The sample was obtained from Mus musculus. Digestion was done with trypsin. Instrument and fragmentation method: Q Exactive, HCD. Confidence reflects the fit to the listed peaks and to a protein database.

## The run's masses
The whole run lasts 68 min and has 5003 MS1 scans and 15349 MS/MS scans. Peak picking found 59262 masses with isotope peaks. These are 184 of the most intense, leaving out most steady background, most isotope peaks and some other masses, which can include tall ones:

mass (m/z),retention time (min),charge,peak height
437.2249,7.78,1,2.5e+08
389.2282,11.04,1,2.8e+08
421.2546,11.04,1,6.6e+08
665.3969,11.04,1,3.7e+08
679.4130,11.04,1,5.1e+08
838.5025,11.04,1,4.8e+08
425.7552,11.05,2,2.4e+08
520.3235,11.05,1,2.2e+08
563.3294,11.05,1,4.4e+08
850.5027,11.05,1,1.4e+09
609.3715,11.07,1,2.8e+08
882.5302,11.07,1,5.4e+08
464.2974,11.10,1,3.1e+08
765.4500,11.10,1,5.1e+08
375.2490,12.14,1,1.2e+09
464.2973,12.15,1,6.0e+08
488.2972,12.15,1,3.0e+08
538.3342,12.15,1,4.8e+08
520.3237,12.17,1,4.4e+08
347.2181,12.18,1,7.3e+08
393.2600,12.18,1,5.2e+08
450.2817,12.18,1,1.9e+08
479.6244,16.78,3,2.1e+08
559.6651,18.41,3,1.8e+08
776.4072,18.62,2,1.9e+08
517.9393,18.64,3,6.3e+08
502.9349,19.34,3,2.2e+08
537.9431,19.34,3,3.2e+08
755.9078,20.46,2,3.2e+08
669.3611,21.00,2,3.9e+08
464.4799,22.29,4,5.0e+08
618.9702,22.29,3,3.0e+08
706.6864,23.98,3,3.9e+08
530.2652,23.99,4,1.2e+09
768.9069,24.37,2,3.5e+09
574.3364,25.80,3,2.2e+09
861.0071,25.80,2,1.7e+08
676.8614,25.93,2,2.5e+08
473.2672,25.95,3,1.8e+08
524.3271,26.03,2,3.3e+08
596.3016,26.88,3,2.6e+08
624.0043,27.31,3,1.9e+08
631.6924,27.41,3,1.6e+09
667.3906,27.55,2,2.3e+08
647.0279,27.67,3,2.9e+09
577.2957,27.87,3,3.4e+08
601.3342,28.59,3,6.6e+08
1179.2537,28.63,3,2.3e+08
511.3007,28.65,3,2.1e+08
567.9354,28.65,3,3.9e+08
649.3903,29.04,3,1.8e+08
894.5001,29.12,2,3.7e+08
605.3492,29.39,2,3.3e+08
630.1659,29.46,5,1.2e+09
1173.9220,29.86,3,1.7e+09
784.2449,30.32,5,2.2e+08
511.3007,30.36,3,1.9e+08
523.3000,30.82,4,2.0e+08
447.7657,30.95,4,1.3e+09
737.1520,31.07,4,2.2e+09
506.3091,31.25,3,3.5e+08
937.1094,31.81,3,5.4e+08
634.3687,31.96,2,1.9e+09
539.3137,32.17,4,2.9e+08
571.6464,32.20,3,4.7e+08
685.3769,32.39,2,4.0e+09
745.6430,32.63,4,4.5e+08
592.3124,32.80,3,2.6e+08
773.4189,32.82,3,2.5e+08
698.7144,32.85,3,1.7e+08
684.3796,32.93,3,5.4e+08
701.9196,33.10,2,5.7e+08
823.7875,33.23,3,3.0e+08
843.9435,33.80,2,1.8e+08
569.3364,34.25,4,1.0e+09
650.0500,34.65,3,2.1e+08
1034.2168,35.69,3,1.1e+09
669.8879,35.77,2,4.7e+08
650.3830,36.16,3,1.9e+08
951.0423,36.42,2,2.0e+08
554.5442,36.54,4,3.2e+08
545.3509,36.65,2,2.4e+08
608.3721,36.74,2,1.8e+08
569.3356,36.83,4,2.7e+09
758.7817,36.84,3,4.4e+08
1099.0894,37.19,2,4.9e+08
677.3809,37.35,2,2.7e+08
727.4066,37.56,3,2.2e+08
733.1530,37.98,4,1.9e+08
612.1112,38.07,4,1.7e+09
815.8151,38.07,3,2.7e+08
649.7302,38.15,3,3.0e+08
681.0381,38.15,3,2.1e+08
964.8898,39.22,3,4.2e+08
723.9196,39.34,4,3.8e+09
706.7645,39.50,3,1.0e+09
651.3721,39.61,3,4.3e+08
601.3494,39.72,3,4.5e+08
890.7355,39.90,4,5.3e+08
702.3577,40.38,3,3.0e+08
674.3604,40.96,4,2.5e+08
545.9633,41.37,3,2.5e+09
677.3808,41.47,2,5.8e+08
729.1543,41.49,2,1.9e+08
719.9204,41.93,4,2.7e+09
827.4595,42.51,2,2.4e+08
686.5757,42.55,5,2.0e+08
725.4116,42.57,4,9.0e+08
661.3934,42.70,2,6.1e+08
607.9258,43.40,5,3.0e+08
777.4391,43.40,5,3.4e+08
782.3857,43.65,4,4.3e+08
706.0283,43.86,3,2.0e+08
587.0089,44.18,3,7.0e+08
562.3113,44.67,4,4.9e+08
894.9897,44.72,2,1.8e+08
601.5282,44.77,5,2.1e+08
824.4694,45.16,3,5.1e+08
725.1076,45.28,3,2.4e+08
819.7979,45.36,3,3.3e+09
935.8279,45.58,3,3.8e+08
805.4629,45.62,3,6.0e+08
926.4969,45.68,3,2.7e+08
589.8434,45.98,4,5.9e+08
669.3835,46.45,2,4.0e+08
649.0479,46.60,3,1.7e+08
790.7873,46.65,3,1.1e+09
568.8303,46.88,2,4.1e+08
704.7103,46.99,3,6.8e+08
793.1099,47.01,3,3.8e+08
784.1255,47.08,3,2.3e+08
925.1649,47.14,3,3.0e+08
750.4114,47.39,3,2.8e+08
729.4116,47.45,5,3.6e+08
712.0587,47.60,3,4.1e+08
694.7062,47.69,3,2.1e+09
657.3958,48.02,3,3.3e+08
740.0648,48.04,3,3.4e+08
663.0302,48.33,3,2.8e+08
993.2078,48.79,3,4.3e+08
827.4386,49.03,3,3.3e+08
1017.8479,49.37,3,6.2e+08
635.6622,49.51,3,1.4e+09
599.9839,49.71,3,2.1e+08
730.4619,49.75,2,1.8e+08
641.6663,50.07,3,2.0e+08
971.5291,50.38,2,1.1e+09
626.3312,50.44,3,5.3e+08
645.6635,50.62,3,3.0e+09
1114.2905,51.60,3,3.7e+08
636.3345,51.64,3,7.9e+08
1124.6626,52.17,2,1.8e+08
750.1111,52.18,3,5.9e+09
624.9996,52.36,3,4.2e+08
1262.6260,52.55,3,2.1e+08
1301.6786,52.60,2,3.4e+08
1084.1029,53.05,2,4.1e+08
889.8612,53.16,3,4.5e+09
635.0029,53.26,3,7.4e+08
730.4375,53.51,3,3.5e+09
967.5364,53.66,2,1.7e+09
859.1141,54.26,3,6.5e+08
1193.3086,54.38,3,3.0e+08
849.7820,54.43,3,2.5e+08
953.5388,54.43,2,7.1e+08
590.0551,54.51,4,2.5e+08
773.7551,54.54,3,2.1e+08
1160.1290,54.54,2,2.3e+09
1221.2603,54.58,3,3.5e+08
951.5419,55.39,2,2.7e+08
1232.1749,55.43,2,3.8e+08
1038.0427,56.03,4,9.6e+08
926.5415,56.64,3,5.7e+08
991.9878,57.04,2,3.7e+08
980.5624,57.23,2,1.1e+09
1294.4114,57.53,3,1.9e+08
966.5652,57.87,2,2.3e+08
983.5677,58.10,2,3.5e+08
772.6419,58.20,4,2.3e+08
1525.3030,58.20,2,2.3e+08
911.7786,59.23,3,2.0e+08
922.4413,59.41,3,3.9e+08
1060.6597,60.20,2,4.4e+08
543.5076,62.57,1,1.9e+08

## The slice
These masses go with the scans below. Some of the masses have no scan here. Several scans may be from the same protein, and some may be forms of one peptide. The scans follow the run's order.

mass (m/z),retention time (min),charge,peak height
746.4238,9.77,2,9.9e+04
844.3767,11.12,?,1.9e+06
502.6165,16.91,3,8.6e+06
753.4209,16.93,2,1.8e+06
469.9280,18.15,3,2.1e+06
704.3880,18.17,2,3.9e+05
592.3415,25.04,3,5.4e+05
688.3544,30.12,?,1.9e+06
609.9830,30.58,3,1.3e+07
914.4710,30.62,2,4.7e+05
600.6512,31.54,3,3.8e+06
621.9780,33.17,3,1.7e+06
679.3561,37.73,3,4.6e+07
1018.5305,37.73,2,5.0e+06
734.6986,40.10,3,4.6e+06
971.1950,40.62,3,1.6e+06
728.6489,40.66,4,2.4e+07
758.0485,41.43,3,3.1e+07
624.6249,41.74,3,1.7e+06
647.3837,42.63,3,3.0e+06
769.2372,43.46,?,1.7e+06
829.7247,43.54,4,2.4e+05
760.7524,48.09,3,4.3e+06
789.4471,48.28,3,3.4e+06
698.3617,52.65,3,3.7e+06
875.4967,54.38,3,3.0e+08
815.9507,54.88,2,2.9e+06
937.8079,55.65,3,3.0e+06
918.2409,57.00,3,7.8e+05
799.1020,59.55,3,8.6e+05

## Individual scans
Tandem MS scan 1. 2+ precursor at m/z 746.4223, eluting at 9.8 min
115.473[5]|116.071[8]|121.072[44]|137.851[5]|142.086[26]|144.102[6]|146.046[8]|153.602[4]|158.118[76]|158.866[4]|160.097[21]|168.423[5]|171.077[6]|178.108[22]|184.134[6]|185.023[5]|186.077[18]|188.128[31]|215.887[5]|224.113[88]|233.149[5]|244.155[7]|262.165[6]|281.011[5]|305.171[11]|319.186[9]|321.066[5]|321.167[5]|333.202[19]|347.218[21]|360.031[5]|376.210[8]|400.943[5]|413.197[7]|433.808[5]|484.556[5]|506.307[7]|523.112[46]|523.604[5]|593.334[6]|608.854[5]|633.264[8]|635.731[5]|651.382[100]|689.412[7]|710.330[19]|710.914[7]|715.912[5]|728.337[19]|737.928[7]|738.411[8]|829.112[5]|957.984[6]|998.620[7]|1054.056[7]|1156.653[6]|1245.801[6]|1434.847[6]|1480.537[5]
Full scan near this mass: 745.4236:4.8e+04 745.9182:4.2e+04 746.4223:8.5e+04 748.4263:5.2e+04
Peptide call: unassigned

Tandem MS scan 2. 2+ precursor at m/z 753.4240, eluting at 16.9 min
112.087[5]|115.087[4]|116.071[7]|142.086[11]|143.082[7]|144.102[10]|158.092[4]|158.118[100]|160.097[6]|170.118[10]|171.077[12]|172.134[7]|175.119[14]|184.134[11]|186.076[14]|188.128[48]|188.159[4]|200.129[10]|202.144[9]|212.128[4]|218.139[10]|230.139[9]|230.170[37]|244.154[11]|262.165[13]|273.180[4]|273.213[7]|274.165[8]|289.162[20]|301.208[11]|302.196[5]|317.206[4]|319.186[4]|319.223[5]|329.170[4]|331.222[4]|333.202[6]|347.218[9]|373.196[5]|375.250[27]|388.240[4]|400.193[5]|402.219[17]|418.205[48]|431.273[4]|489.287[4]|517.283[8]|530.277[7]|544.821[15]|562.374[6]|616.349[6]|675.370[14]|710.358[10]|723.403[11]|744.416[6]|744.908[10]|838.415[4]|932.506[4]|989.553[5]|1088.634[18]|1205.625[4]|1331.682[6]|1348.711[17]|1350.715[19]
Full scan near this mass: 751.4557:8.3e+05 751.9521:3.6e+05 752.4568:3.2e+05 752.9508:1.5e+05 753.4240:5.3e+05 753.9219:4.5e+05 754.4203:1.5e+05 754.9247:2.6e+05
Peptide call: [+229.1629]-ASEVK[+229.1629]DEGGR (0.99)
Labelled peaks: imm(R-NH3) 112.09 | y(1)-NH3 158.09 | y(1) 175.12 | whole tag 230.17 | a(1) 273.21 | y(3) 289.16 | b(1) 301.21 | b(2) 388.24 | y(4)-H2O 400.19 | y(4) 418.21 | a(3) 489.29 | b(3) 517.28 | b(6)^2 544.82 | b(4) 616.35 | precursor-H2O^2 744.42 | precursor-NH3^2 744.91 | y(7) 989.55 | b(6) 1088.63 | y(9) 1205.63

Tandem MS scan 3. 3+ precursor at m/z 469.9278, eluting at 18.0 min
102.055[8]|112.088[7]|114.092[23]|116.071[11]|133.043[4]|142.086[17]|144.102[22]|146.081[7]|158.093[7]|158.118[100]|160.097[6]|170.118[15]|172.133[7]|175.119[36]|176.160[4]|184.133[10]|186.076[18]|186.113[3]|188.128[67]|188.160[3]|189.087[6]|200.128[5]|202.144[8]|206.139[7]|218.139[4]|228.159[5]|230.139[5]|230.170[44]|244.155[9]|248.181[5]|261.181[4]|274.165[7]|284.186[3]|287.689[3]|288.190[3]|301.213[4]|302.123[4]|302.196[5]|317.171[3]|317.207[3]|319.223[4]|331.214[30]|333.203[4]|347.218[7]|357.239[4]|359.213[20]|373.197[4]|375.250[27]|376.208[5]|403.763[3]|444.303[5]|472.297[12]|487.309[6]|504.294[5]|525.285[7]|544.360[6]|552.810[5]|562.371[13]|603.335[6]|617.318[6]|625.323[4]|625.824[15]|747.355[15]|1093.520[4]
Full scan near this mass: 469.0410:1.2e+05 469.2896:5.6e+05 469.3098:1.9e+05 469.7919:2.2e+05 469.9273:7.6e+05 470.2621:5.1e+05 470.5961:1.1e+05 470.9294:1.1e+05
Peptide call: [+229.1629]-EIC[+57.0215]DK[+229.1629]ER (0.95)
Labelled peaks: imm(E) 102.06 | imm(R-NH3) 112.09 | imm(C(cam)) 133.04 | y(1)-NH3 158.09 | y(1) 175.12 | whole tag 230.17 | y(3)^2 331.21 | b(1) 359.21 | a(2) 444.30 | b(2) 472.30 | y(6)^2 525.29 | b(5)^2 552.81 | b(4) 747.36

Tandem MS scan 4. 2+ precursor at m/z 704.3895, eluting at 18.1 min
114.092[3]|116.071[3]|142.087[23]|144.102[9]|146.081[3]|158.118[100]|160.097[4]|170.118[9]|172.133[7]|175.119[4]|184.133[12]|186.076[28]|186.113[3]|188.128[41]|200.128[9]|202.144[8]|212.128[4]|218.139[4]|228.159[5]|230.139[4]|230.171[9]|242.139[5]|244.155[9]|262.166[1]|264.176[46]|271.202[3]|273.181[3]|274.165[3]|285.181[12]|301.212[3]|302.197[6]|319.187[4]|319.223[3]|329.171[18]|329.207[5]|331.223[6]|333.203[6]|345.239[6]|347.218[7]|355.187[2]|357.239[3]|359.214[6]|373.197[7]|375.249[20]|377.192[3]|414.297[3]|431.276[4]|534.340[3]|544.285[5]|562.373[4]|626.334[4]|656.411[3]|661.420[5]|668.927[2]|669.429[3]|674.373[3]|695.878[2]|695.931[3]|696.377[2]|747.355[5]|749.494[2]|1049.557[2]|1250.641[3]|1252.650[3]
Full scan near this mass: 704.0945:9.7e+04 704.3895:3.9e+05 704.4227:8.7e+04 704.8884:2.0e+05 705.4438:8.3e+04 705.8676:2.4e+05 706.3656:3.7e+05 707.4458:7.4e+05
Same neutral mass as scan 3, in a different charge state and at about the same time. The peaks in common include scan 3's b(1), b(4) and y(1).
Peptide call: [+229.1629]-EIC[+57.0215]DK[+229.1629]ER (0.80)
Labelled peaks: y(1) 175.12 | whole tag 230.17 | b(1) 359.21 | y(3) 661.42 | precursor-NH3^2 695.88 | precursor-NH3^2 iso1 696.38 | b(4) 747.36 | y(6) 1049.56

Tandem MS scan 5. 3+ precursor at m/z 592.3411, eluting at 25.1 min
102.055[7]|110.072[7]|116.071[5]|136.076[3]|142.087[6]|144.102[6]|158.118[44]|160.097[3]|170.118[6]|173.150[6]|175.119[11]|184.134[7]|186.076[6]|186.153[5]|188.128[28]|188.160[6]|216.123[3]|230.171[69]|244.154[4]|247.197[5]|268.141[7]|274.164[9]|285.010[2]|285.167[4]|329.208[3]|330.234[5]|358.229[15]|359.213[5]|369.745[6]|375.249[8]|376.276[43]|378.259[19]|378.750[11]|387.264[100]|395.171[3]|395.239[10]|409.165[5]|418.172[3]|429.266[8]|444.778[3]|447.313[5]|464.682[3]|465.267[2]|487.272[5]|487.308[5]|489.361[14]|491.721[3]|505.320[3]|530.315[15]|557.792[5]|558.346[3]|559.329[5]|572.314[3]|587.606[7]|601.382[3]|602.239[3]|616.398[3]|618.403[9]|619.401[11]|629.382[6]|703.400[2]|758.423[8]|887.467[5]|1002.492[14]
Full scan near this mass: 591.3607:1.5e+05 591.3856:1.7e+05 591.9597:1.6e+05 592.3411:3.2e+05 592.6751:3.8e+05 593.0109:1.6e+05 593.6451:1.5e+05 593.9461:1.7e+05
Peptide call: [+229.1629]-QATVEEDQRIK[+229.1629] (0.99)
Labelled peaks: imm(E) 102.06 | whole tag 230.17 | a(1) 330.23 | b(1) 358.23 | y(1) 376.28 | y(4)-NH3^2 378.75 | y(4)^2 387.26 | b(2) 429.27 | y(5)^2 444.78 | y(2) 489.36 | b(3) 530.32 | b(4) 629.38 | b(5) 758.42 | b(6) 887.47 | b(7) 1002.49

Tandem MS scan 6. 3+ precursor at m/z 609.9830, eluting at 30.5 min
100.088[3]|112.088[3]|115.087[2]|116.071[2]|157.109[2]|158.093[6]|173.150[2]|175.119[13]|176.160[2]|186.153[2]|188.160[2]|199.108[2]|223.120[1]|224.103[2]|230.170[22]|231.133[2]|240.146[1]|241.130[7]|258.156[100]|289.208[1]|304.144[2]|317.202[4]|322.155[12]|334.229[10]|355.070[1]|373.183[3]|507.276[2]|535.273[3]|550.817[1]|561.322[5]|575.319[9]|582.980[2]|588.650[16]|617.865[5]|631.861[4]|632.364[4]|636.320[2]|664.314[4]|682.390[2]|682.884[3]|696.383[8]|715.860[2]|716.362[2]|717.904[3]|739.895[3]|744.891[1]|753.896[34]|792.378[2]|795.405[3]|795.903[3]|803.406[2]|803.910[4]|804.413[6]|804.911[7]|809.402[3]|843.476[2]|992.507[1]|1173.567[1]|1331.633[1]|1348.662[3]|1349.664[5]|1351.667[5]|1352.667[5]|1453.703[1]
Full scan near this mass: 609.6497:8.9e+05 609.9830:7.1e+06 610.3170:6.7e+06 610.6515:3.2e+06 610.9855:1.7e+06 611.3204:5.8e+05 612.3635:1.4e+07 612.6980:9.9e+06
Peptide call: [+229.1629]-SW[+31.9898]EQK[+229.1629]LEDM[+15.9949]R (0.90)
Labelled peaks: imm(R-NH3) 112.09 | y(1)-H2O 157.11 | y(1)-NH3 158.09 | y(1) 175.12 | whole tag 230.17 | y(2)-CH4SO 258.16 | a(1) 289.21 | y(2)-H2O 304.14 | b(1) 317.20 | y(2) 322.16 | y(3)-CH4SO 373.18 | a(2) 507.28 | b(2) 535.27 | b(5)^2 575.32 | precursor-CH4SO^3 588.65 | b(6)^2 631.86 | b(6)^2 iso1 632.36 | a(3) 636.32 | b(3) 664.31 | b(7)^2 696.38 | b(8)-H2O^2 744.89 | b(8)^2 753.90 | b(4) 792.38

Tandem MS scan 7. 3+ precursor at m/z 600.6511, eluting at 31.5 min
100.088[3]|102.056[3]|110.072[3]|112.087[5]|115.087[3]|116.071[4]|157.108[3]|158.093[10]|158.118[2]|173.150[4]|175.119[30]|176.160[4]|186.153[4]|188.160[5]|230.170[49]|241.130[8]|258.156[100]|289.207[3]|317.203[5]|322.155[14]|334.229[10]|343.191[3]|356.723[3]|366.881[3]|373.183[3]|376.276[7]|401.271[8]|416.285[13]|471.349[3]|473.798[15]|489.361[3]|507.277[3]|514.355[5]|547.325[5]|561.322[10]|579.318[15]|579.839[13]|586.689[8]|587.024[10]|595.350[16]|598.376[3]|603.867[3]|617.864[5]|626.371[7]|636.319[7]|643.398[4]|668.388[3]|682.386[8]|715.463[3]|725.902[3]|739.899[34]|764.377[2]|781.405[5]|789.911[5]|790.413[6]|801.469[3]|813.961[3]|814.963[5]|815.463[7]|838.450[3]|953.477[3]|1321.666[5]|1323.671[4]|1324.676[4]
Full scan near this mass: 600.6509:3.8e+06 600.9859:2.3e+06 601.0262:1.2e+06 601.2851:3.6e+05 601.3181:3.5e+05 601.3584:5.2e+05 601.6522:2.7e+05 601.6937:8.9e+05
Against scan 6, the neutral mass is about 28.00 Da lighter. Recurring here: that scan's b(1), y(1) and y(2). Moved by the same mass, divided by the ion's charge: that scan's b(2) to 507.28, b(3) to 636.32, b(4) to 764.38, b(5)^2 to 561.32, b(6)^2 to 617.86.
Peptide call: [+229.1629]-SW[+3.9949]EQK[+229.1629]LEDM[+15.9949]R (0.90)
Labelled peaks: imm(E) 102.06 | imm(R-NH3) 112.09 | y(1)-H2O 157.11 | y(1)-NH3 158.09 | y(1) 175.12 | whole tag 230.17 | y(2)-CH4SO 258.16 | a(1) 289.21 | b(1) 317.20 | y(2) 322.16 | y(3)-CH4SO 373.18 | b(2) 507.28 | b(5)^2 561.32 | precursor-CH4SO^3 579.32 | b(6)^2 617.86 | b(3) 636.32 | b(7)^2 682.39 | b(8)^2 739.90 | b(4) 764.38

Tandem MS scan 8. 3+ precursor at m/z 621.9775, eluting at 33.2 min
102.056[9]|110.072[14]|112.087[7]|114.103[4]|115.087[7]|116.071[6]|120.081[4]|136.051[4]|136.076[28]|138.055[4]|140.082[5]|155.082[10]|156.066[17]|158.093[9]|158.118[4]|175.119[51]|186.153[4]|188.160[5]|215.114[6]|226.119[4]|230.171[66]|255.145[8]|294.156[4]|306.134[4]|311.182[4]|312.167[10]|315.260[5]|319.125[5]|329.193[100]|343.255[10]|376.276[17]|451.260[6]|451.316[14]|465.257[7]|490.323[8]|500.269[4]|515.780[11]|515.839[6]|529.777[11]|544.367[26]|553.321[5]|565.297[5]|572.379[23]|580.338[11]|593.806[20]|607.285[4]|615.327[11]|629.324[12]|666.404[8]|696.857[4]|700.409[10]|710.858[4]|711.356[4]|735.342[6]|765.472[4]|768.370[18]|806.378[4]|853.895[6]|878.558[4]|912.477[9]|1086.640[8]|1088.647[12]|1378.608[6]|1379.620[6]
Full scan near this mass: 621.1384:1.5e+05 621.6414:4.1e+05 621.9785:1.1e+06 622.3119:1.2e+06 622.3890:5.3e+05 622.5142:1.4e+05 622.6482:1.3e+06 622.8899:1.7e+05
Peptide call: [+229.1629]-IFRD[-18.0106]GEEAGAYDGPR (0.75); else [+229.1629]-IFRDGE[-18.0106]EAGAYDGPR (0.10)
The fragments leave the site open.
Labelled peaks for the first candidate: imm(E) 102.06 | imm(R-NH3) 112.09 | imm(F) 120.08 | imm(Y) 136.08 | internal GP 155.08 | y(1)-NH3 158.09 | y(1) 175.12 | whole tag 230.17 | y(2)-NH3 255.15 | y(3)-H2O 311.18 | y(3)-NH3 312.17 | a(1) 315.26 | y(3) 329.19 | b(1) 343.26 | b(6)^2 465.26 | b(2) 490.32 | b(7)^2 529.78 | b(8)^2 565.30 | b(9)^2 593.81 | y(5) 607.29 | b(10)^2 629.32 | b(11)^2 710.86 | b(11)^2 iso1 711.36 | y(7) 735.34 | b(12)^2 768.37 | y(8) 806.38 | b(6)-NH3 912.48

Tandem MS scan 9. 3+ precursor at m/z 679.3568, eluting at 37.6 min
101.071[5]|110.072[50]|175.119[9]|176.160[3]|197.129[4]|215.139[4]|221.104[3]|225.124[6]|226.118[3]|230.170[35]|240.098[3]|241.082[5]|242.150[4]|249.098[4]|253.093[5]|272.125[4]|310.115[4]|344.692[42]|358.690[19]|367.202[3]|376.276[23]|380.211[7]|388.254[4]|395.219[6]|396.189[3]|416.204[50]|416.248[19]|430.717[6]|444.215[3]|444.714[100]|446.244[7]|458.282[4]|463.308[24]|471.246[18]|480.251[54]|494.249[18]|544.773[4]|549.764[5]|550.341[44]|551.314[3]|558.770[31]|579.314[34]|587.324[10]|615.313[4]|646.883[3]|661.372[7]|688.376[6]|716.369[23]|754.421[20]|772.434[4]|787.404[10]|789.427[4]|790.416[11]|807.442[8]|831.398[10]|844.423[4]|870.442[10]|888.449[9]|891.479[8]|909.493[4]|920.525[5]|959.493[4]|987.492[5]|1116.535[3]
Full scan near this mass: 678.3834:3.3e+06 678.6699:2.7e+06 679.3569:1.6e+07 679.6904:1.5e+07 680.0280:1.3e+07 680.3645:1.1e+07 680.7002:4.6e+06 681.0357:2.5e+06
Peptide call: [+229.1629]-WYHN[+0.9840]GVELQESSK[+229.1629] (0.99)
Labelled peaks: imm(Q) 101.07 | imm(H) 110.07 | whole tag 230.17 | internal LQ 242.15 | internal HN[+0.9840] 253.09 | internal N[+0.9840]GV 272.13 | internal HN[+0.9840]G 310.12 | b(3)^2 358.69 | y(1) 376.28 | a(1) 388.25 | y(5)-H2O^2 395.22 | b(4)^2 416.20 | b(1) 416.25 | b(5)^2 444.71 | y(2) 463.31 | b(6)^2 494.25 | b(7)-H2O^2 549.76 | y(3) 550.34 | a(2) 551.31 | b(7)^2 558.77 | b(2) 579.31 | b(8)^2 615.31 | y(4)-H2O 661.37 | a(3) 688.38 | b(3) 716.37 | y(5)-H2O 789.43 | y(5)-NH3 790.42 | y(5) 807.44 | b(4) 831.40 | y(6) 920.53 | a(6) 959.49 | b(6) 987.49 | b(7) 1116.54

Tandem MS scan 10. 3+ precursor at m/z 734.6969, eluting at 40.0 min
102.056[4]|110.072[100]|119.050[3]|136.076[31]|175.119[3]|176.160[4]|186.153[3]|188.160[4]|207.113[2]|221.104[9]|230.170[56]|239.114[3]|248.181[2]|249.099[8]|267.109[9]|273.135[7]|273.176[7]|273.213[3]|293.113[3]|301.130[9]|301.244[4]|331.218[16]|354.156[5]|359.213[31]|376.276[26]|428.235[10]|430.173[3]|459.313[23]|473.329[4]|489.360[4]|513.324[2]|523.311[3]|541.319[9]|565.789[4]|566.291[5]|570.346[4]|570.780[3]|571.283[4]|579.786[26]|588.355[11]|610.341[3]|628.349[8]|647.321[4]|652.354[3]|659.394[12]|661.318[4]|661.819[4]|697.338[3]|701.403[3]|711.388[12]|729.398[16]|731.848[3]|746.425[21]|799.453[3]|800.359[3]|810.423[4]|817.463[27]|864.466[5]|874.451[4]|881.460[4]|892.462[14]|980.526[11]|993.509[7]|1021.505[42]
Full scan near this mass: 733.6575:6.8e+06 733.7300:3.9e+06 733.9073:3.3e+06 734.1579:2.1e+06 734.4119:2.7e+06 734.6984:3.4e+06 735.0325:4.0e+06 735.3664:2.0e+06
Peptide call: [+229.1629]-ES[-18.0106]LSTYEHYASAEM[+15.9949]K[+229.1629] (0.75); else [+229.1629]-ESLS[-18.0106]TYEHYASAEM[+15.9949]K[+229.1629] (0.15)
The fragments leave the site open.
Labelled peaks for the first candidate: imm(E) 102.06 | imm(H) 110.07 | imm(Y) 136.08 | whole tag 230.17 | internal EH-CO 239.11 | internal EH-H2O 249.10 | internal EH 267.11 | internal HY-CO 273.14 | internal YE 293.11 | internal HY 301.13 | a(1) 331.22 | b(1) 359.21 | y(1) 376.28 | b(2) 428.24 | internal YEH 430.17 | y(2)-CH4SO 459.31 | a(3) 513.32 | y(2) 523.31 | b(3) 541.32 | b(8)-H2O^2 570.78 | b(8)-H2O^2 iso1 571.28 | b(8)^2 579.79 | y(3)-CH4SO 588.36 | b(4)-H2O 610.34 | b(4) 628.35 | y(3) 652.35 | y(4)-CH4SO 659.39 | b(9)^2 661.32 | b(9)^2 iso1 661.82 | a(5) 701.40 | b(5)-H2O 711.39 | b(5) 729.40 | y(5)-CH4SO 746.43 | y(5) 810.42 | y(6)-CH4SO 817.46 | a(6) 864.47 | b(6)-H2O 874.45 | y(6) 881.46 | b(6) 892.46 | y(7)-CH4SO 980.53 | a(7) 993.51 | b(7) 1021.51

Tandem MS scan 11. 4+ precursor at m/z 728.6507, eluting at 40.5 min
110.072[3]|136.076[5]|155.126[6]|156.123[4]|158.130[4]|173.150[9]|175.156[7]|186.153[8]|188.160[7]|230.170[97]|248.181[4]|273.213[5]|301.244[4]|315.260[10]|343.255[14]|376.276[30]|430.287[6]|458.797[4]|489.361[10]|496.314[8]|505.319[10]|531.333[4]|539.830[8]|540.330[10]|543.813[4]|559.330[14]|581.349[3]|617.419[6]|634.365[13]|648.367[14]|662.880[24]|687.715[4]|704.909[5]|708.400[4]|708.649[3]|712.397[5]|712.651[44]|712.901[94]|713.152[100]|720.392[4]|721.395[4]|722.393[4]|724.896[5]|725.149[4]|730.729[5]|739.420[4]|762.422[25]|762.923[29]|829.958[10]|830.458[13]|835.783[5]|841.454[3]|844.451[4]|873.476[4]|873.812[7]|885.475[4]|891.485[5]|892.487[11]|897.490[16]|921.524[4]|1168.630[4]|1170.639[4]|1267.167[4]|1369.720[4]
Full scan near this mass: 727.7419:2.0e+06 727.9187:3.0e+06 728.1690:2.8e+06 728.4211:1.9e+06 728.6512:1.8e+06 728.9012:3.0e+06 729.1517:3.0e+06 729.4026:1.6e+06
Peptide call: [+229.1629]-LSEYK[+229.1629]SELDYM[+15.9949]SK[+229.1629]EEK[+229.1629] (0.99)
Labelled peaks: imm(Y) 136.08 | whole tag 230.17 | a(1) 315.26 | b(1) 343.26 | y(1) 376.28 | b(2) 430.29 | y(4)^2 496.31 | y(2) 505.32 | a(3) 531.33 | y(5)^2 539.83 | b(5)^2 540.33 | b(3) 559.33 | y(3) 634.37 | b(7)^2 648.37 | b(8)^2 704.91 | precursor-CH4SO^4 712.65 | precursor-CH4SO^4 iso1 712.90 | precursor-CH4SO^4 iso2 713.15 | b(4) 722.39 | b(9)^2 762.42 | b(9)^2 iso1 762.92 | y(13)-NH3^2 1168.63

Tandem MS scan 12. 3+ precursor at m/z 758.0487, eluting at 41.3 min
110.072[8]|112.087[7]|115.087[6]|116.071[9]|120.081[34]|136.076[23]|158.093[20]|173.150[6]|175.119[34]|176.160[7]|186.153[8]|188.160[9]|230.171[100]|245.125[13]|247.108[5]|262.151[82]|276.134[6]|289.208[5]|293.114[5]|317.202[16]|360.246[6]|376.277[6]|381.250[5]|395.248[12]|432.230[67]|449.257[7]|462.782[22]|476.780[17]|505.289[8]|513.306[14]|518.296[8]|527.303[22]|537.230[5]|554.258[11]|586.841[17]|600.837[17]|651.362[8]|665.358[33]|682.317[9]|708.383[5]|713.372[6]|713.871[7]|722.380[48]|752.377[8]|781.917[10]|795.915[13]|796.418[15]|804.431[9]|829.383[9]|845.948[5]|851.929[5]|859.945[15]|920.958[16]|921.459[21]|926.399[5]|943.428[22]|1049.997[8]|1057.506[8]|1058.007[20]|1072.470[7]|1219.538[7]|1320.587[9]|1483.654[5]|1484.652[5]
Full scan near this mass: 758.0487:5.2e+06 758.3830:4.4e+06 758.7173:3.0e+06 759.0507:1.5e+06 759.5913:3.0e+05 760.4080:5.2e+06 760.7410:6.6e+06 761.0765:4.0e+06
Peptide call: [+229.1629]-SDK[+229.1629]YTFENFQYESR (0.99)
Labelled peaks: imm(R-NH3) 112.09 | imm(F) 120.08 | imm(Y) 136.08 | y(1)-NH3 158.09 | y(1) 175.12 | whole tag 230.17 | y(2)-NH3 245.13 | y(2) 262.15 | internal FQ 276.13 | a(1) 289.21 | internal YE 293.11 | b(1) 317.20 | b(3)^2 395.25 | b(2) 432.23 | b(4)^2 476.78 | b(5)-H2O^2 518.30 | b(5)^2 527.30 | y(4)-NH3 537.23 | y(4) 554.26 | b(6)^2 600.84 | b(7)^2 665.36 | y(5) 682.32 | b(8)-H2O^2 713.37 | b(8)-NH3^2 713.87 | b(8)^2 722.38 | precursor-NH3^3 752.38 | b(9)^2 795.92 | b(9)^2 iso1 796.42 | y(6) 829.38 | b(10)^2 859.95 | y(12)^2 920.96 | y(12)^2 iso1 921.46 | y(7)-NH3 926.40 | y(7) 943.43 | y(8) 1072.47 | y(9) 1219.54 | y(10) 1320.59 | y(11) 1483.65 | y(11) iso1 1484.65

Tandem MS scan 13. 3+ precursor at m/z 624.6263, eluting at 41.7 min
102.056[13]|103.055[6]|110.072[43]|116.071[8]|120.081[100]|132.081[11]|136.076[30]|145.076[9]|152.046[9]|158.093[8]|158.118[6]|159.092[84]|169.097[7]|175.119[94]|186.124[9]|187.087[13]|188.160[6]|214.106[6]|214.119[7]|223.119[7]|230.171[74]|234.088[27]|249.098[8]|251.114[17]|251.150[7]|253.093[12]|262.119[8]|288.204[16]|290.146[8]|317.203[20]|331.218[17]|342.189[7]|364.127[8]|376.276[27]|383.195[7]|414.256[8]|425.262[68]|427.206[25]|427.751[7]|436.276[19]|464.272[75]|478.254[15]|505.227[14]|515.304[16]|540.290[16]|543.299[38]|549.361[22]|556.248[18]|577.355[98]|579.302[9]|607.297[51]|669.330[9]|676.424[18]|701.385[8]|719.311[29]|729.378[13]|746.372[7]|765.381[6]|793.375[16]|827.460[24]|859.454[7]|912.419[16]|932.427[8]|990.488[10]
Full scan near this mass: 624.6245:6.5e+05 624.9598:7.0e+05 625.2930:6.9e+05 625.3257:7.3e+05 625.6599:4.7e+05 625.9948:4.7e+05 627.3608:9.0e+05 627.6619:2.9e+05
Peptide call: [+229.1629]-TM[+15.9949]EWFNVYEHN[+0.9840]R (0.99)
Labelled peaks: imm(E) 102.06 | imm(H) 110.07 | imm(F) 120.08 | imm(Y) 136.08 | y(1)-NH3 158.09 | imm(W) 159.09 | y(1) 175.12 | y(3)^2 214.11 | whole tag 230.17 | y(2) 290.15 | b(1) 331.22 | b(2)-CH4SO 414.26 | y(3) 427.21 | b(2) 478.25 | b(3)-CH4SO 543.30 | y(4) 556.25 | a(3) 579.30 | b(3) 607.30 | y(5) 719.31 | b(4)-CH4SO 729.38 | a(4) 765.38 | b(4) 793.38 | y(7) 932.43 | b(6)-CH4SO 990.49

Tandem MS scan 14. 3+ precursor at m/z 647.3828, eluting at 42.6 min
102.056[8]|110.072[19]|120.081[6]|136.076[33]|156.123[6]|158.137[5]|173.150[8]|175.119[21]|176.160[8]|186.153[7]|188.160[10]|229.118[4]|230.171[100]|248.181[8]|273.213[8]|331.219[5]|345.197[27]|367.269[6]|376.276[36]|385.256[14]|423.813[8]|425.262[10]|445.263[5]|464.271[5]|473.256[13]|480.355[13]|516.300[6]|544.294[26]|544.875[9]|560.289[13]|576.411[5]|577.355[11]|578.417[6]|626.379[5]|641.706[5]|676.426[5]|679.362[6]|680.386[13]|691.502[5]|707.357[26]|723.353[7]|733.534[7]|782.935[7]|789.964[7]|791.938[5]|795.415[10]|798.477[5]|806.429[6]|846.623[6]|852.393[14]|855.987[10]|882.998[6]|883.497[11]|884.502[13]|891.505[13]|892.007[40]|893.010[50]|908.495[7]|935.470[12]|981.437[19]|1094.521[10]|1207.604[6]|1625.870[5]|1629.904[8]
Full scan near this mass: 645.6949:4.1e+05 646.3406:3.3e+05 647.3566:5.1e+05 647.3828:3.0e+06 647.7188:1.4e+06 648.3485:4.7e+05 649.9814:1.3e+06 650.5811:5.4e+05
Peptide call: [+229.1629]-DQYN[+0.9840]ETLLK[+229.1629]K[+229.1629] (0.90)
Labelled peaks: imm(E) 102.06 | imm(Y) 136.08 | whole tag 230.17 | b(1) 345.20 | y(2)^2 367.27 | y(1) 376.28 | y(3)^2 423.81 | a(2) 445.26 | b(2) 473.26 | y(4)^2 480.36 | precursor-NH3^3 641.71 | y(2) 733.53 | b(9)^2 782.94 | y(9)-NH3^2 789.96 | y(9)^2 798.48 | y(3) 846.62 | b(6) 981.44 | b(7) 1094.52 | b(8) 1207.60

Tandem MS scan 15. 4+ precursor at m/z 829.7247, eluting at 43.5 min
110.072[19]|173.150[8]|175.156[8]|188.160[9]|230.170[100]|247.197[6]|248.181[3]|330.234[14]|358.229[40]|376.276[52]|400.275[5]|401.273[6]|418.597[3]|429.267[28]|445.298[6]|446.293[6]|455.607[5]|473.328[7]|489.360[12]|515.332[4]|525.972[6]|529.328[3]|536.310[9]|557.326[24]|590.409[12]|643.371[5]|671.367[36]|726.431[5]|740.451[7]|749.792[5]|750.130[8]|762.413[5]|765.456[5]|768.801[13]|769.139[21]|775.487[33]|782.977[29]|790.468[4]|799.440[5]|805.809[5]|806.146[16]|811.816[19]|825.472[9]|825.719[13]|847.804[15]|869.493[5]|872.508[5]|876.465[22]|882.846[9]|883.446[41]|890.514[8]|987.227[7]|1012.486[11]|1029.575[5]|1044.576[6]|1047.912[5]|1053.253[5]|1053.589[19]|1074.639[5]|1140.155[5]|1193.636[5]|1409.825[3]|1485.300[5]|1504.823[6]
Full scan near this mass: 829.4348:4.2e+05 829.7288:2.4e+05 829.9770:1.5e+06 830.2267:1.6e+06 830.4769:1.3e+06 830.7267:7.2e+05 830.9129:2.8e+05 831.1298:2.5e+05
Peptide call: [+229.1629]-QAQNPDEGPK[+229.1629]LDLGFK[+229.1629]DGQTIK[+229.1629] (0.99)
Labelled peaks: whole tag 230.17 | a(1) 330.23 | b(1) 358.23 | y(1) 376.28 | a(2) 401.27 | b(2) 429.27 | y(2) 489.36 | a(3) 529.33 | b(3) 557.33 | y(3) 590.41 | a(4) 643.37 | b(4) 671.37 | y(9)^2 726.43 | y(14)^3 749.79 | y(14)^3 iso1 750.13 | b(10)^2 762.41 | y(15)^3 768.80 | y(15)^3 iso1 769.14 | y(5) 775.49 | y(10)^2 782.98 | y(16)^3 811.82 | precursor-NH3^4 825.47 | precursor-NH3^4 iso1 825.72 | b(17)^3 847.80 | y(6)-H2O 872.51 | b(12)^2 876.47 | b(6) 883.45 | y(6) 890.51 | b(7) 1012.49

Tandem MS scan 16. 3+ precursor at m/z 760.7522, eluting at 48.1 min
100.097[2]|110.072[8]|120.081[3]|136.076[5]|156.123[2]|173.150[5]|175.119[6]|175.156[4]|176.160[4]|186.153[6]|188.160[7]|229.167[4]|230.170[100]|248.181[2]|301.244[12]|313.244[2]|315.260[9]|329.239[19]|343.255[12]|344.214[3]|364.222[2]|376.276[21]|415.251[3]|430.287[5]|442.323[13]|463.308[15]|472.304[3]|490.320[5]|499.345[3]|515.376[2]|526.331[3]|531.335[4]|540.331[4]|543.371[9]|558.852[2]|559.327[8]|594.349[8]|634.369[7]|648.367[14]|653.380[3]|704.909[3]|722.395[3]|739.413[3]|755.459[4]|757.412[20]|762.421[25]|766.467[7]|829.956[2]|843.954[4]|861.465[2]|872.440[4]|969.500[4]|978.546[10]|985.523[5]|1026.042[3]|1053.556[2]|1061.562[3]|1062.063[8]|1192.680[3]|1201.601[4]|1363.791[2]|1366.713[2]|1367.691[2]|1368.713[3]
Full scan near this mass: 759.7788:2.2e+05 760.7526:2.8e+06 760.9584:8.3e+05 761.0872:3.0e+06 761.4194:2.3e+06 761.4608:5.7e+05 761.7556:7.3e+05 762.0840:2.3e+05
Against scan 11, the neutral mass is about 631.34 Da lighter. Shared peaks include scan 11's b(2), b(3), b(4), b(5)^2, b(7)^2, b(8)^2, b(9)^2 and y(1).
Peptide call: [+229.1629]-LSEYK[+229.1629]SELDYMSK[+229.1629] (0.99)
Labelled peaks: imm(Y) 136.08 | whole tag 230.17 | a(1) 315.26 | b(1) 343.26 | y(1) 376.28 | b(2) 430.29 | y(2) 463.31 | a(3) 531.34 | b(5)^2 540.33 | b(3) 559.33 | y(3) 594.35 | b(7)^2 648.37 | b(8)^2 704.91 | b(4) 722.40 | y(4) 757.41 | b(9)^2 762.42 | b(10)^2 843.95 | y(10)^2 861.47 | y(5) 872.44 | y(12)^2 969.50 | y(6) 985.52 | y(8) 1201.60

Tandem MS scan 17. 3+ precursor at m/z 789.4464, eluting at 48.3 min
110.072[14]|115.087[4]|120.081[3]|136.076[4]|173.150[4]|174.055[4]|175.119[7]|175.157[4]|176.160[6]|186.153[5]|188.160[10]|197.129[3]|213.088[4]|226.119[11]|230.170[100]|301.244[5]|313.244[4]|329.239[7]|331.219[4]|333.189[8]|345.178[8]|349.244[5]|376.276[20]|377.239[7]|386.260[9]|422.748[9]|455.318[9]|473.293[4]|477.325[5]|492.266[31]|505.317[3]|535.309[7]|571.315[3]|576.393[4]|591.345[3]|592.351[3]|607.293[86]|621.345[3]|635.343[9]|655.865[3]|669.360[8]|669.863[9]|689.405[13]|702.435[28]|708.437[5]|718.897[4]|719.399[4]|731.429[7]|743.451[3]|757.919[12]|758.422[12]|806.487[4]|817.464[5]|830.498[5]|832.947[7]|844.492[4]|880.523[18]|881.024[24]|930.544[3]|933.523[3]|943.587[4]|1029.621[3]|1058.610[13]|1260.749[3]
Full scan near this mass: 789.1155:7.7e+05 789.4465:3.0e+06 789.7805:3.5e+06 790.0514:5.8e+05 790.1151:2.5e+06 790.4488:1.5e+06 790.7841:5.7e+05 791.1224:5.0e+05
Peptide call: no peptide assigned

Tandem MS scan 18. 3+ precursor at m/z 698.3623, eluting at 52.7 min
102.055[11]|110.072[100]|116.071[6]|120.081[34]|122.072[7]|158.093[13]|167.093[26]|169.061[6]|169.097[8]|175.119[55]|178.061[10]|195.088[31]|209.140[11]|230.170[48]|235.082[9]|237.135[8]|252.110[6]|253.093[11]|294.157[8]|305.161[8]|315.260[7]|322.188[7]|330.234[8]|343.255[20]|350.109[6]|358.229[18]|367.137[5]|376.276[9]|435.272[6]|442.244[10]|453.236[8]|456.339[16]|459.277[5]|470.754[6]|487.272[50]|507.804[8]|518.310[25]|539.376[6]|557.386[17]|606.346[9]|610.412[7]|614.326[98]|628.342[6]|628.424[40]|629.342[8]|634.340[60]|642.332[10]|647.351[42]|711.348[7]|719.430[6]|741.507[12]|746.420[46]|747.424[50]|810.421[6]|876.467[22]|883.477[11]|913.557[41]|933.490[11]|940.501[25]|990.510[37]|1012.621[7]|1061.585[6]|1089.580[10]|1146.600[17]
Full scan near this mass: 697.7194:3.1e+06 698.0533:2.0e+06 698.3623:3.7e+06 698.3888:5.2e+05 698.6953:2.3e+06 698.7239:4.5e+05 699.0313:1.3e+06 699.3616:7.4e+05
Peptide call: [+229.1629]-QEFLEGGVGHVEM[+15.9949]LFR (0.99)
Labelled peaks: imm(E) 102.06 | imm(H) 110.07 | imm(F) 120.08 | y(1)-NH3 158.09 | internal GH-CO 167.09 | y(1) 175.12 | internal GH 195.09 | internal HV-CO 209.14 | whole tag 230.17 | internal HV 237.14 | internal VGH 294.16 | y(2)-NH3 305.16 | y(2) 322.19 | a(1) 330.23 | b(1) 358.23 | y(3) 435.27 | a(2) 459.28 | b(2) 487.27 | y(4)-CH4SO 518.31 | a(3) 606.35 | b(3) 634.34 | b(10)^2 642.33 | y(5)-CH4SO 647.35 | y(5) 711.35 | a(4) 719.43 | y(6)-CH4SO 746.42 | b(4) 747.42 | y(6) 810.42 | b(5) 876.47 | y(7)-CH4SO 883.48 | b(6) 933.49 | y(8)-CH4SO 940.50 | b(7) 990.51 | a(8) 1061.59 | b(8) 1089.58 | b(9) 1146.60

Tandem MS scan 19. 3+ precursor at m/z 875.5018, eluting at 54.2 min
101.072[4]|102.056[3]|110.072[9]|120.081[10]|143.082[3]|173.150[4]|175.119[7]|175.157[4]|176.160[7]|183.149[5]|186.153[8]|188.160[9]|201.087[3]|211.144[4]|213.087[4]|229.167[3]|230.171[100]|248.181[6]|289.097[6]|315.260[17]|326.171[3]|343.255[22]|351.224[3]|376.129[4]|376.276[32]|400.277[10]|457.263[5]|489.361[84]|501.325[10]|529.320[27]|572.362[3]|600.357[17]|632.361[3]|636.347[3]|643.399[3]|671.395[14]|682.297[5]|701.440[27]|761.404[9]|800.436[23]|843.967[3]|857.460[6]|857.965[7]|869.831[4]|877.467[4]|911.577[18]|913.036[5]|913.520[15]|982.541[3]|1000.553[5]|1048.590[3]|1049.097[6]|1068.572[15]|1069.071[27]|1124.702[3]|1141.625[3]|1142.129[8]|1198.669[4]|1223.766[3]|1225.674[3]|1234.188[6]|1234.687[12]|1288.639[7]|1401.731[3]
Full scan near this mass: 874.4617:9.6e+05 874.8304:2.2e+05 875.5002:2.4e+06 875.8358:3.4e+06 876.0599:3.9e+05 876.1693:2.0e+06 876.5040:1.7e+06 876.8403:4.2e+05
Peptide call: [+229.1629]-LGEAAQ[+0.9840]LSC[+57.0215]QIVGRPLPDIK[+229.1629] (0.99)
Labelled peaks: imm(Q) 101.07 | imm(E) 102.06 | internal AA 143.08 | internal PL-CO 183.15 | internal EA 201.09 | internal PL 211.14 | internal PD 213.09 | whole tag 230.17 | internal C[+57.0215]Q 289.10 | a(1) 315.26 | internal LPD 326.17 | b(1) 343.26 | y(4)^2 351.22 | internal SC[+57.0215]Q 376.13 | y(1) 376.28 | b(2) 400.28 | y(2) 489.36 | a(3) 501.33 | b(3) 529.32 | a(4) 572.36 | b(4) 600.36 | a(5) 643.40 | b(5) 671.40 | y(4) 701.44 | b(6) 800.44 | b(14)^2 857.46 | b(14)^2 iso1 857.97 | precursor-NH3^3 869.83 | y(6) 911.58 | y(14)^2 913.04 | b(7) 913.52 | b(8)-H2O 982.54 | b(8) 1000.55 | y(17)^2 1048.59 | y(17)^2 iso1 1049.10 | b(18)^2 1068.57 | b(18)^2 iso1 1069.07 | y(8) 1124.70 | y(19)^2 1141.63 | y(9) 1223.77 | b(10) 1288.64 | b(11) 1401.73

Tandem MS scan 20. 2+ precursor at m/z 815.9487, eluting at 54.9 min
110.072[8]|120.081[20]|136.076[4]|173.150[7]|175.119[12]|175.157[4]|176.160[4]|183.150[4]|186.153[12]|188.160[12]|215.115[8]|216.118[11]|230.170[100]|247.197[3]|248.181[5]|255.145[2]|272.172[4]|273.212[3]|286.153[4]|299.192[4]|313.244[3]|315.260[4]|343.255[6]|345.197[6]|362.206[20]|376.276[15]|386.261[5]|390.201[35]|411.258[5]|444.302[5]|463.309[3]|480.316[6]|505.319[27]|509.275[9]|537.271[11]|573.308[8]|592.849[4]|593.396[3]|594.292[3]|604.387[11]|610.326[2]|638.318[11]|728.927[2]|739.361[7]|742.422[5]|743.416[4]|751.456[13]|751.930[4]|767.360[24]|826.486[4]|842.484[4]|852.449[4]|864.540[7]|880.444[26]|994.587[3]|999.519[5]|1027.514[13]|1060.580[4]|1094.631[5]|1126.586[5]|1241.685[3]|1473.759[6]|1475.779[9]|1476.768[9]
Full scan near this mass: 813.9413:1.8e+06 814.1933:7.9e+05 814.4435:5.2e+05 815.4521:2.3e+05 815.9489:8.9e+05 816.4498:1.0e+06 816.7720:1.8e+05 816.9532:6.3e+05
Peptide call: [+229.1629]-C[+57.0215]FTELFVK[+229.1629]E (0.99)
Labelled peaks: imm(F) 120.08 | whole tag 230.17 | a(1) 362.21 | b(1) 390.20 | y(2) 505.32 | a(2) 509.28 | b(2) 537.27 | y(3) 604.39 | a(3) 610.33 | b(3) 638.32 | a(4) 739.36 | b(8)^2 742.42 | y(4) 751.46 | b(4) 767.36 | a(5) 852.45 | y(5) 864.54 | b(5) 880.44 | a(6) 999.52 | b(6) 1027.51 | y(7) 1094.63 | b(7) 1126.59

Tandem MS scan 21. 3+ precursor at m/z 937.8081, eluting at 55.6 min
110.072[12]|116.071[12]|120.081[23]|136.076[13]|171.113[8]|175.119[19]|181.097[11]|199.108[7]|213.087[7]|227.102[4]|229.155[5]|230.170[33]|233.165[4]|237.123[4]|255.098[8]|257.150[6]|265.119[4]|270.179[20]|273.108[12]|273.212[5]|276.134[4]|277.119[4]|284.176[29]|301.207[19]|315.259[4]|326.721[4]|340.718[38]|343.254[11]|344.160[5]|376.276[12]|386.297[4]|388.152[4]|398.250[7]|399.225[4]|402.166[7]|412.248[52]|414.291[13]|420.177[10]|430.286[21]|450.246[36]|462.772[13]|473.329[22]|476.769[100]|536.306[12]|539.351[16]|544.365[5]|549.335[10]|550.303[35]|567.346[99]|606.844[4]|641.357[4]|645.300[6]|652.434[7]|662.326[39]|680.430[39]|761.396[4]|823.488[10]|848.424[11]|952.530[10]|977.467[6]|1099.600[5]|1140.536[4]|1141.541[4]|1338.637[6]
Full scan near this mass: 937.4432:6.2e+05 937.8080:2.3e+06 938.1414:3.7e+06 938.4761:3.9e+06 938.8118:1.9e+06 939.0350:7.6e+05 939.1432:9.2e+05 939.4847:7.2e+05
Peptide call: [+229.1629]-LSHIE[+14.0157]EFISSSPTYESVPDFQR (0.90)
Labelled peaks: imm(H) 110.07 | imm(F) 120.08 | imm(Y) 136.08 | internal PT-CO 171.11 | y(1) 175.12 | internal PT-H2O 181.10 | internal PT 199.11 | internal PD 213.09 | internal IE[+14.0157]-CO 229.16 | whole tag 230.17 | internal TY-CO 237.12 | internal E[+14.0157]E-H2O 255.10 | internal IE[+14.0157] 257.15 | internal TY 265.12 | internal E[+14.0157]E 273.11 | internal FQ 276.13 | internal EF 277.12 | b(3)^2 284.18 | a(1) 315.26 | b(4)^2 340.72 | b(1) 343.25 | internal E[+14.0157]EF-H2O 402.17 | b(5)^2 412.25 | internal E[+14.0157]EF 420.18 | b(2) 430.29 | y(3) 450.25 | b(6)^2 476.77 | a(3) 539.35 | b(3)-H2O 549.34 | b(7)^2 550.30 | b(3) 567.35 | b(8)^2 606.84 | b(9)-H2O^2 641.36 | y(5)-NH3 645.30 | a(4) 652.43 | y(5) 662.33 | b(4) 680.43 | y(6) 761.40 | b(5) 823.49 | y(7) 848.42 | b(6) 952.53 | y(8) 977.47 | b(7) 1099.60 | y(9) 1140.54 | y(9) iso1 1141.54 | y(11) 1338.64

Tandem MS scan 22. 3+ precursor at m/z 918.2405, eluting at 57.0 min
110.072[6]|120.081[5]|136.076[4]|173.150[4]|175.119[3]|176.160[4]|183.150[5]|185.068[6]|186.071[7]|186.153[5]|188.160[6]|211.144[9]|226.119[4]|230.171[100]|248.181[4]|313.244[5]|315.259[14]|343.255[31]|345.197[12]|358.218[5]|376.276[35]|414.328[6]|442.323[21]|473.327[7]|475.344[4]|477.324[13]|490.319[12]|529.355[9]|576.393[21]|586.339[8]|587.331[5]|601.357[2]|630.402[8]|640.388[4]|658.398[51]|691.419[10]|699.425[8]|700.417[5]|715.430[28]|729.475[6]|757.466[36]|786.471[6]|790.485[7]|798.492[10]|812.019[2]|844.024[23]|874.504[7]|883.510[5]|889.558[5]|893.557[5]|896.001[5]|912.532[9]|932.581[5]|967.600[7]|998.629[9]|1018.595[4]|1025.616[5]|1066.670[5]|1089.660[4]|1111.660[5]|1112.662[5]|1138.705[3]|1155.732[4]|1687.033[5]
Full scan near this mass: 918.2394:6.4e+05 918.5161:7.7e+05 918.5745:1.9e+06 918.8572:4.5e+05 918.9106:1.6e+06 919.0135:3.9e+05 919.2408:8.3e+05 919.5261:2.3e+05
Peptide call: [+229.1629]-LVSEVPLVPTK[+229.1629]LEVVDVTK[+229.1629] (0.99)
Labelled peaks: internal PL-CO 183.15 | internal PL 211.14 | whole tag 230.17 | a(1) 315.26 | b(1) 343.26 | y(1) 376.28 | a(2) 414.33 | b(2) 442.32 | y(2) 477.32 | b(3) 529.36 | y(3) 576.39 | a(4) 630.40 | b(4)-H2O 640.39 | b(4) 658.40 | y(4) 691.42 | a(5) 729.48 | b(5) 757.47 | y(5) 790.49 | internal PTK[+229.1629]LE 798.49 | y(11)^2 844.02 | y(6) 889.56 | y(12)^2 893.56 | b(13)^2 932.58 | b(7) 967.60 | y(14)^2 998.63 | y(7) 1018.60 | b(8) 1066.67 | b(17)^2 1138.71 | y(11) 1687.03

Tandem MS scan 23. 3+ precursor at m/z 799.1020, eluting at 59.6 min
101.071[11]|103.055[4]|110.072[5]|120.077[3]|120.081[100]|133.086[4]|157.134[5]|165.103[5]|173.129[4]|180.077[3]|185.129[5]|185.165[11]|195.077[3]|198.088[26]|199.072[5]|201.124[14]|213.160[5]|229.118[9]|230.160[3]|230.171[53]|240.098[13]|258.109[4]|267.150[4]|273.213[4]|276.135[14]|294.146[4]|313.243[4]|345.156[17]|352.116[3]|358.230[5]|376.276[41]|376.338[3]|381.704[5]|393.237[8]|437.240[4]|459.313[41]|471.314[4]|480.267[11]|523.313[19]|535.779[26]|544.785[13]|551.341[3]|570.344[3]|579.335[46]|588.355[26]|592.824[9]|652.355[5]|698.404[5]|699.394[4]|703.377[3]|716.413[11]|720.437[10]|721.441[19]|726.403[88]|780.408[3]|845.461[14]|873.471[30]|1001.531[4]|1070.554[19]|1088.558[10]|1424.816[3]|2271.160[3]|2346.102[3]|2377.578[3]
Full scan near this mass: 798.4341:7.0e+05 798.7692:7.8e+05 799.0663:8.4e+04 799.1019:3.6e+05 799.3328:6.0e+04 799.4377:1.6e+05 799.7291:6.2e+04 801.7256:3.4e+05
Peptide call: [+229.1629]-YSVFFQSLAIVEQEM[+15.9949]K[+229.1629] via the M+2 peak (0.99)
Labelled peaks: imm(Q) 101.07 | imm(F) 120.08 | internal LA-CO 157.13 | internal SL-CO 173.13 | internal LA 185.13 | internal IV-CO 185.17 | internal SL 201.12 | internal IV 213.16 | internal VE 229.12 | whole tag 230.17 | internal EQ-H2O 240.10 | internal EQ 258.11 | internal FQ 276.14 | y(1) 376.28 | y(4)-H2O^2 381.70 | b(1) 393.24 | y(2)-CH4SO 459.31 | b(2) 480.27 | y(2) 523.31 | a(3) 551.34 | b(3) 579.34 | y(3)-CH4SO 588.36 | y(3) 652.36 | a(4) 698.40 | y(4)-CH4SO 716.41 | b(4) 726.40 | y(4) 780.41 | y(5)-CH4SO 845.46 | b(5) 873.47 | b(6) 1001.53 | b(7)-H2O 1070.55 | b(7) 1088.56

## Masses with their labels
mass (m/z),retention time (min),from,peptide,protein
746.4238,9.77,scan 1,unknown,-
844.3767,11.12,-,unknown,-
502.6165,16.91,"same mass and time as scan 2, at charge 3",[+229.1629]-ASEVK[+229.1629]DEGGR,Ampd1
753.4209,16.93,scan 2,[+229.1629]-ASEVK[+229.1629]DEGGR,Ampd1
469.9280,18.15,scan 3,[+229.1629]-EIC[+57.0215]DK[+229.1629]ER,Stk10
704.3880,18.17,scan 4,[+229.1629]-EIC[+57.0215]DK[+229.1629]ER (uncertain),"Stk10, if the peptide is right"
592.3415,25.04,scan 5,[+229.1629]-QATVEEDQRIK[+229.1629],Ttn
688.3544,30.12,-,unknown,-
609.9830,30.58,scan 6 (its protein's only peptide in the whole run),[+229.1629]-SW[+31.9898]EQK[+229.1629]LEDM[+15.9949]R,Cdc37 (rests on one peptide)
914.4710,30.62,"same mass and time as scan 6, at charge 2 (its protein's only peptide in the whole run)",[+229.1629]-SW[+31.9898]EQK[+229.1629]LEDM[+15.9949]R,Cdc37 (rests on one peptide)
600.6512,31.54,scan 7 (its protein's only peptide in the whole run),[+229.1629]-SW[+3.9949]EQK[+229.1629]LEDM[+15.9949]R,Cdc37 (rests on one peptide)
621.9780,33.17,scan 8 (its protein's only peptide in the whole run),[+229.1629]-IFRD[-18.0106]GEEAGAYDGPR (site uncertain),Pdia3 (rests on one peptide)
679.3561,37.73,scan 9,[+229.1629]-WYHN[+0.9840]GVELQESSK[+229.1629],Ttn
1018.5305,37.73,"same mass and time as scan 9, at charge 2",[+229.1629]-WYHN[+0.9840]GVELQESSK[+229.1629],Ttn
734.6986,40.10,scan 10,[+229.1629]-ES[-18.0106]LSTYEHYASAEM[+15.9949]K[+229.1629] (site uncertain),Ttn
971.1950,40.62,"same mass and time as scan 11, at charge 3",[+229.1629]-LSEYK[+229.1629]SELDYM[+15.9949]SK[+229.1629]EEK[+229.1629],Ttn
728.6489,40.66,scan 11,[+229.1629]-LSEYK[+229.1629]SELDYM[+15.9949]SK[+229.1629]EEK[+229.1629],Ttn
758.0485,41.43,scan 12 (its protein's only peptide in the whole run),[+229.1629]-SDK[+229.1629]YTFENFQYESR,Myoz2 (rests on one peptide)
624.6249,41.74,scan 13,[+229.1629]-TM[+15.9949]EWFNVYEHN[+0.9840]R,Mybpc2
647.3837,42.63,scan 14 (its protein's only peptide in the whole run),[+229.1629]-DQYN[+0.9840]ETLLK[+229.1629]K[+229.1629],Exoc6 (rests on one peptide)
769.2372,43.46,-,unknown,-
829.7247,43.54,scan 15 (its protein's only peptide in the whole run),[+229.1629]-QAQNPDEGPK[+229.1629]LDLGFK[+229.1629]DGQTIK[+229.1629],Necap2 (rests on one peptide)
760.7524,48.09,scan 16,[+229.1629]-LSEYK[+229.1629]SELDYMSK[+229.1629],Ttn
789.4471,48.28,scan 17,unknown,-
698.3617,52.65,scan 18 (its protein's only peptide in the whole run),[+229.1629]-QEFLEGGVGHVEM[+15.9949]LFR,Wdr45b (rests on one peptide)
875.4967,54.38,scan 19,[+229.1629]-LGEAAQ[+0.9840]LSC[+57.0215]QIVGRPLPDIK[+229.1629],Ttn
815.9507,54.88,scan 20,[+229.1629]-C[+57.0215]FTELFVK[+229.1629]E,Mybpc2
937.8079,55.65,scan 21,[+229.1629]-LSHIE[+14.0157]EFISSSPTYESVPDFQR,Ampd1
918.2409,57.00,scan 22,[+229.1629]-LVSEVPLVPTK[+229.1629]LEVVDVTK[+229.1629],Ttn
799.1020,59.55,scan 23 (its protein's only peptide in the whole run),[+229.1629]-YSVFFQSLAIVEQEM[+15.9949]K[+229.1629] via the M+2 peak,Psmd6 (rests on one peptide)

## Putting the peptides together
- Scans 2 and 21: 2 peptides of AMP deaminase 1 (Ampd1, Q3V1D3). These scans cover residues 26-35 and 94-115 of its 745 residues.
- Scans 5, 9, 10, 11, 16, 19 and 22: 7 peptides of Titin (Ttn, A2ASS6). These scans cover residues 31419-31437, 32335-32354, 33770-33780, 34004-34019, 34196-34208 and 34312-34326 of its 35213 residues.
- Scans 13 and 20: 2 peptides of Myosin-binding protein C, fast-type (Mybpc2, Q5XKE0). These scans cover residues 330-338 and 971-982 of its 1136 residues.